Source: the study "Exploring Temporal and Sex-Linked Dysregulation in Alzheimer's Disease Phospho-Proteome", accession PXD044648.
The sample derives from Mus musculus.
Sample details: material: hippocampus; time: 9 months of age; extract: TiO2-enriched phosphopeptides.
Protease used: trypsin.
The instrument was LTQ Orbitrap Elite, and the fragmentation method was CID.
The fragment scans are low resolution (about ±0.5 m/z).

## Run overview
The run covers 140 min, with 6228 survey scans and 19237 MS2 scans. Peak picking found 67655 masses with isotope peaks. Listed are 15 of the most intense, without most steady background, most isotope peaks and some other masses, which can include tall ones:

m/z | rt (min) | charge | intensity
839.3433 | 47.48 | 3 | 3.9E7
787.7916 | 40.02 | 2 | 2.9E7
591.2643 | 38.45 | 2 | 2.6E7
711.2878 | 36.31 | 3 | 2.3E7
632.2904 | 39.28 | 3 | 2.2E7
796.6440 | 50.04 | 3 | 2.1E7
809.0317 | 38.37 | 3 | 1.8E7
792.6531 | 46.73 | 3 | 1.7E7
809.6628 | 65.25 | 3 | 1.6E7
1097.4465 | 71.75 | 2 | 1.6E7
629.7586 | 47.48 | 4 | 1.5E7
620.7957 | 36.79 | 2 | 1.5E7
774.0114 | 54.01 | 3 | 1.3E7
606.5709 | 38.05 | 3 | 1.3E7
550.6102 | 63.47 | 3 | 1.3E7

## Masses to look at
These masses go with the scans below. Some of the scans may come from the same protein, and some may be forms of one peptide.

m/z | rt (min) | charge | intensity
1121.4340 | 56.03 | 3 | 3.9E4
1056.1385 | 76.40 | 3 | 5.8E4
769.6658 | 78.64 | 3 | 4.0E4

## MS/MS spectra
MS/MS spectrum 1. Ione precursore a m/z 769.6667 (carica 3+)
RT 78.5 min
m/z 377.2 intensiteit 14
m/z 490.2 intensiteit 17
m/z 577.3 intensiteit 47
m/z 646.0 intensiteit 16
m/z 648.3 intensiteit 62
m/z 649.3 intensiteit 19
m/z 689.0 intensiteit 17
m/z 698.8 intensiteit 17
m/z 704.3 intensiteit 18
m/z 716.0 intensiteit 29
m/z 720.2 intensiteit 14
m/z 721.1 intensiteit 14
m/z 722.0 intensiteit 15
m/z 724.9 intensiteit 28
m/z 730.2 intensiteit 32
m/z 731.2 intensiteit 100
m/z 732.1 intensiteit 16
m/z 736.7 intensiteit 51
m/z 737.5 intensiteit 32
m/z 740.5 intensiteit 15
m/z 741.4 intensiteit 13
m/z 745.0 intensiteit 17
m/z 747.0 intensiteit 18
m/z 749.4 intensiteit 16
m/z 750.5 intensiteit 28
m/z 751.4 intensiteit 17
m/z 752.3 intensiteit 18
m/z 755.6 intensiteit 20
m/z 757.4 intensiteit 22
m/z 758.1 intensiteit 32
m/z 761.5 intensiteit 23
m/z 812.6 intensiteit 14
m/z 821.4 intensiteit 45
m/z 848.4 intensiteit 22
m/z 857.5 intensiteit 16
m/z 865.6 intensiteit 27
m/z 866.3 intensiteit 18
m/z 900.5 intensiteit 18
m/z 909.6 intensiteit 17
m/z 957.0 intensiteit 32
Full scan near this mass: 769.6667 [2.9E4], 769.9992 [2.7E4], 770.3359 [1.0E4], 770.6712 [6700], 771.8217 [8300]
Fragment ions: 377.2: y3, 490.2: y4, 577.3: y5, 648.3: y6, 761.5: y7, 848.4: y8, 730.2: b14^2+, 909.6: b18^2+, 724.9: b15-H3PO4^2+, 821.4: b16-H2O^2+, 900.5: b18-H2O^2+, 957.0: b19-H2O^2+, 865.6: y17-H3PO4^2+ or b17^2+, 736.7: precursor-H3PO4^3+, 649.3: y6 isotope
Best hit: GS(ph)PTGSS(ph)PNNASELSLASLTEK 0.40; GSPTGSS(ph)PNNAS(ph)ELSLASLTEK 0.10; GSPTGS(ph)S(ph)PNNASELSLASLTEK 0.10; GS(ph)PTGS(ph)SPNNASELSLASLTEK 0.10
The doubt is over which residue is modified.
Protein: Cytospin-B (Specc1, Q5SXY1), if the peptide is right

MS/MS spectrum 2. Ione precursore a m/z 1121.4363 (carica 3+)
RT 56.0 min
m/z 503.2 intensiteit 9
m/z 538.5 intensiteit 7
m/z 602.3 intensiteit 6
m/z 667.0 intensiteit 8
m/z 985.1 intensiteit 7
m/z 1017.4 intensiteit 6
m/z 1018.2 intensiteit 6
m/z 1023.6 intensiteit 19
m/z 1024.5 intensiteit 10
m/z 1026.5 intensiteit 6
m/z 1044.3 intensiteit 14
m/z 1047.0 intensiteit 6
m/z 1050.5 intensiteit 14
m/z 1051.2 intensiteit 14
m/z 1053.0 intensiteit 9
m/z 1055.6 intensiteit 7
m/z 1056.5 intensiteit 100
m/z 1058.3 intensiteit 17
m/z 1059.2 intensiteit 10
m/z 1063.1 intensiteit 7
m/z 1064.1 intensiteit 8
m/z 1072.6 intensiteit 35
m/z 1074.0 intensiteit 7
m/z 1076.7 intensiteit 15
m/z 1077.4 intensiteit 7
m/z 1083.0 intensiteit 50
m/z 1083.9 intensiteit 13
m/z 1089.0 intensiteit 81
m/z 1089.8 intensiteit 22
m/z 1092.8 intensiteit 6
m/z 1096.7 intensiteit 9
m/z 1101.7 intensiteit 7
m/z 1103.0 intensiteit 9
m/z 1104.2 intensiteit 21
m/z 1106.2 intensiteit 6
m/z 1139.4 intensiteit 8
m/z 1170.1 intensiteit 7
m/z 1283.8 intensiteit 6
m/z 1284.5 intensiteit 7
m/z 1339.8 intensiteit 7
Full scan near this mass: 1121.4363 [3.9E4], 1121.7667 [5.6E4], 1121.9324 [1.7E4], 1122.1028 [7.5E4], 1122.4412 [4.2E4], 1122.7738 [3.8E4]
Fragment ions: 503.2: y5, 602.3: y12^2+, 667.0: y13^2+, 1170.1: y20^2+, 1283.8: y22^2+, 1139.4: b12, 1058.3: y10-NH3, 1023.6: y18-H2O^2+ or y18-NH3^2+, 1089.0: precursor-H3PO4^3+, 1059.2: y10-NH3 isotope
Best hit: GTGPGGQLQDLDC(cam)S(ph)S(ph)S(ph)DDEGATQNTKPSATK 0.10; GT(ph)GPGGQLQDLDC(cam)SS(ph)S(ph)DDEGATQNTKPSATK 0.05; GT(ph)GPGGQLQDLDC(cam)S(ph)SS(ph)DDEGATQNTKPSATK 0.05; GT(ph)GPGGQLQDLDC(cam)S(ph)S(ph)SDDEGATQNTKPSATK 0.05
The doubt is over which residue is modified.
Protein: Signal recognition particle receptor subunit alpha (Srpra, Q9DBG7), if the peptide is right

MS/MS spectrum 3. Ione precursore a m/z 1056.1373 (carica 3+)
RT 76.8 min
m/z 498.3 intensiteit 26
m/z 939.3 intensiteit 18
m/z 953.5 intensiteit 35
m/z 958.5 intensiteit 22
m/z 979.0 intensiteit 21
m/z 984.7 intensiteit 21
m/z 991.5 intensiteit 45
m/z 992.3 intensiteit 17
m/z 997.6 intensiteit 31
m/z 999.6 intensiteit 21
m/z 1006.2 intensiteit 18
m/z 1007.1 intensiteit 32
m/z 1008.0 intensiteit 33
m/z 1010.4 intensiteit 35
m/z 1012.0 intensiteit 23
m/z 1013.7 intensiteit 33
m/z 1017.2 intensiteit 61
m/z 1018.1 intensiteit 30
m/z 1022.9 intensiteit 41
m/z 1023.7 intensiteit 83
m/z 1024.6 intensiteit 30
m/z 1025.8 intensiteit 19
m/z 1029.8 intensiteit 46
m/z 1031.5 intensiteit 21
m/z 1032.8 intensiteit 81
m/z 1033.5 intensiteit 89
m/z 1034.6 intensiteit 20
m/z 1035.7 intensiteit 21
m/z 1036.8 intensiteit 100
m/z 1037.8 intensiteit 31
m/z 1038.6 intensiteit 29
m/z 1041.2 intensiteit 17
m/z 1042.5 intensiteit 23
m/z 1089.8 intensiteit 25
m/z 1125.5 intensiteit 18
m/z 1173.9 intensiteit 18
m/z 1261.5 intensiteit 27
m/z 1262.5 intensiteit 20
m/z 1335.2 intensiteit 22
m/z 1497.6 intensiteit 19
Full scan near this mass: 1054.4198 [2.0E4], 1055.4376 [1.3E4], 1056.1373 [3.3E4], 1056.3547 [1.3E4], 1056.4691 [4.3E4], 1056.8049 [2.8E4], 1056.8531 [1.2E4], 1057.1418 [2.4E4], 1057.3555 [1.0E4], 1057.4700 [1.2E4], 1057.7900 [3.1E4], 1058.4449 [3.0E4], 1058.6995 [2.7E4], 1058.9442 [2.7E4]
Fragment ions: 498.3: y4, 1125.5: y10, 953.5: y18^2+, 1089.8: y21^2+, 1261.5: b12, 1335.2: b26^2+, 1041.2: y21-H3PO4^2+, 1042.5: b10-NH3, 1031.5: a10, 1023.7: precursor-H3PO4^3+, 1262.5: b12 isotope
Best hit: WALSTEDANASDPSAEGTAS(ph)PESDAQPLIR 0.50; WALSTEDANASDPSAEGT(ph)ASPESDAQPLIR 0.05
The doubt is over which residue is modified.
Protein: Cytospin-B (Specc1, Q5SXY1), if the peptide is right

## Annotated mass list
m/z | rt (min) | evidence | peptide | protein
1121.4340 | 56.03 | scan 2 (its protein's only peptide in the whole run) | GTGPGGQLQDLDC(cam)S(ph)S(ph)S(ph)DDEGATQNTKPSATK (only a guess) | Srpra, if the peptide is right (rests on one peptide)
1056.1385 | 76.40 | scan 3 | WALSTEDANASDPSAEGTAS(ph)PESDAQPLIR (uncertain) | Specc1, if the peptide is right
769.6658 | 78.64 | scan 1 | GS(ph)PTGSS(ph)PNNASELSLASLTEK (only a guess) | Specc1, if the peptide is right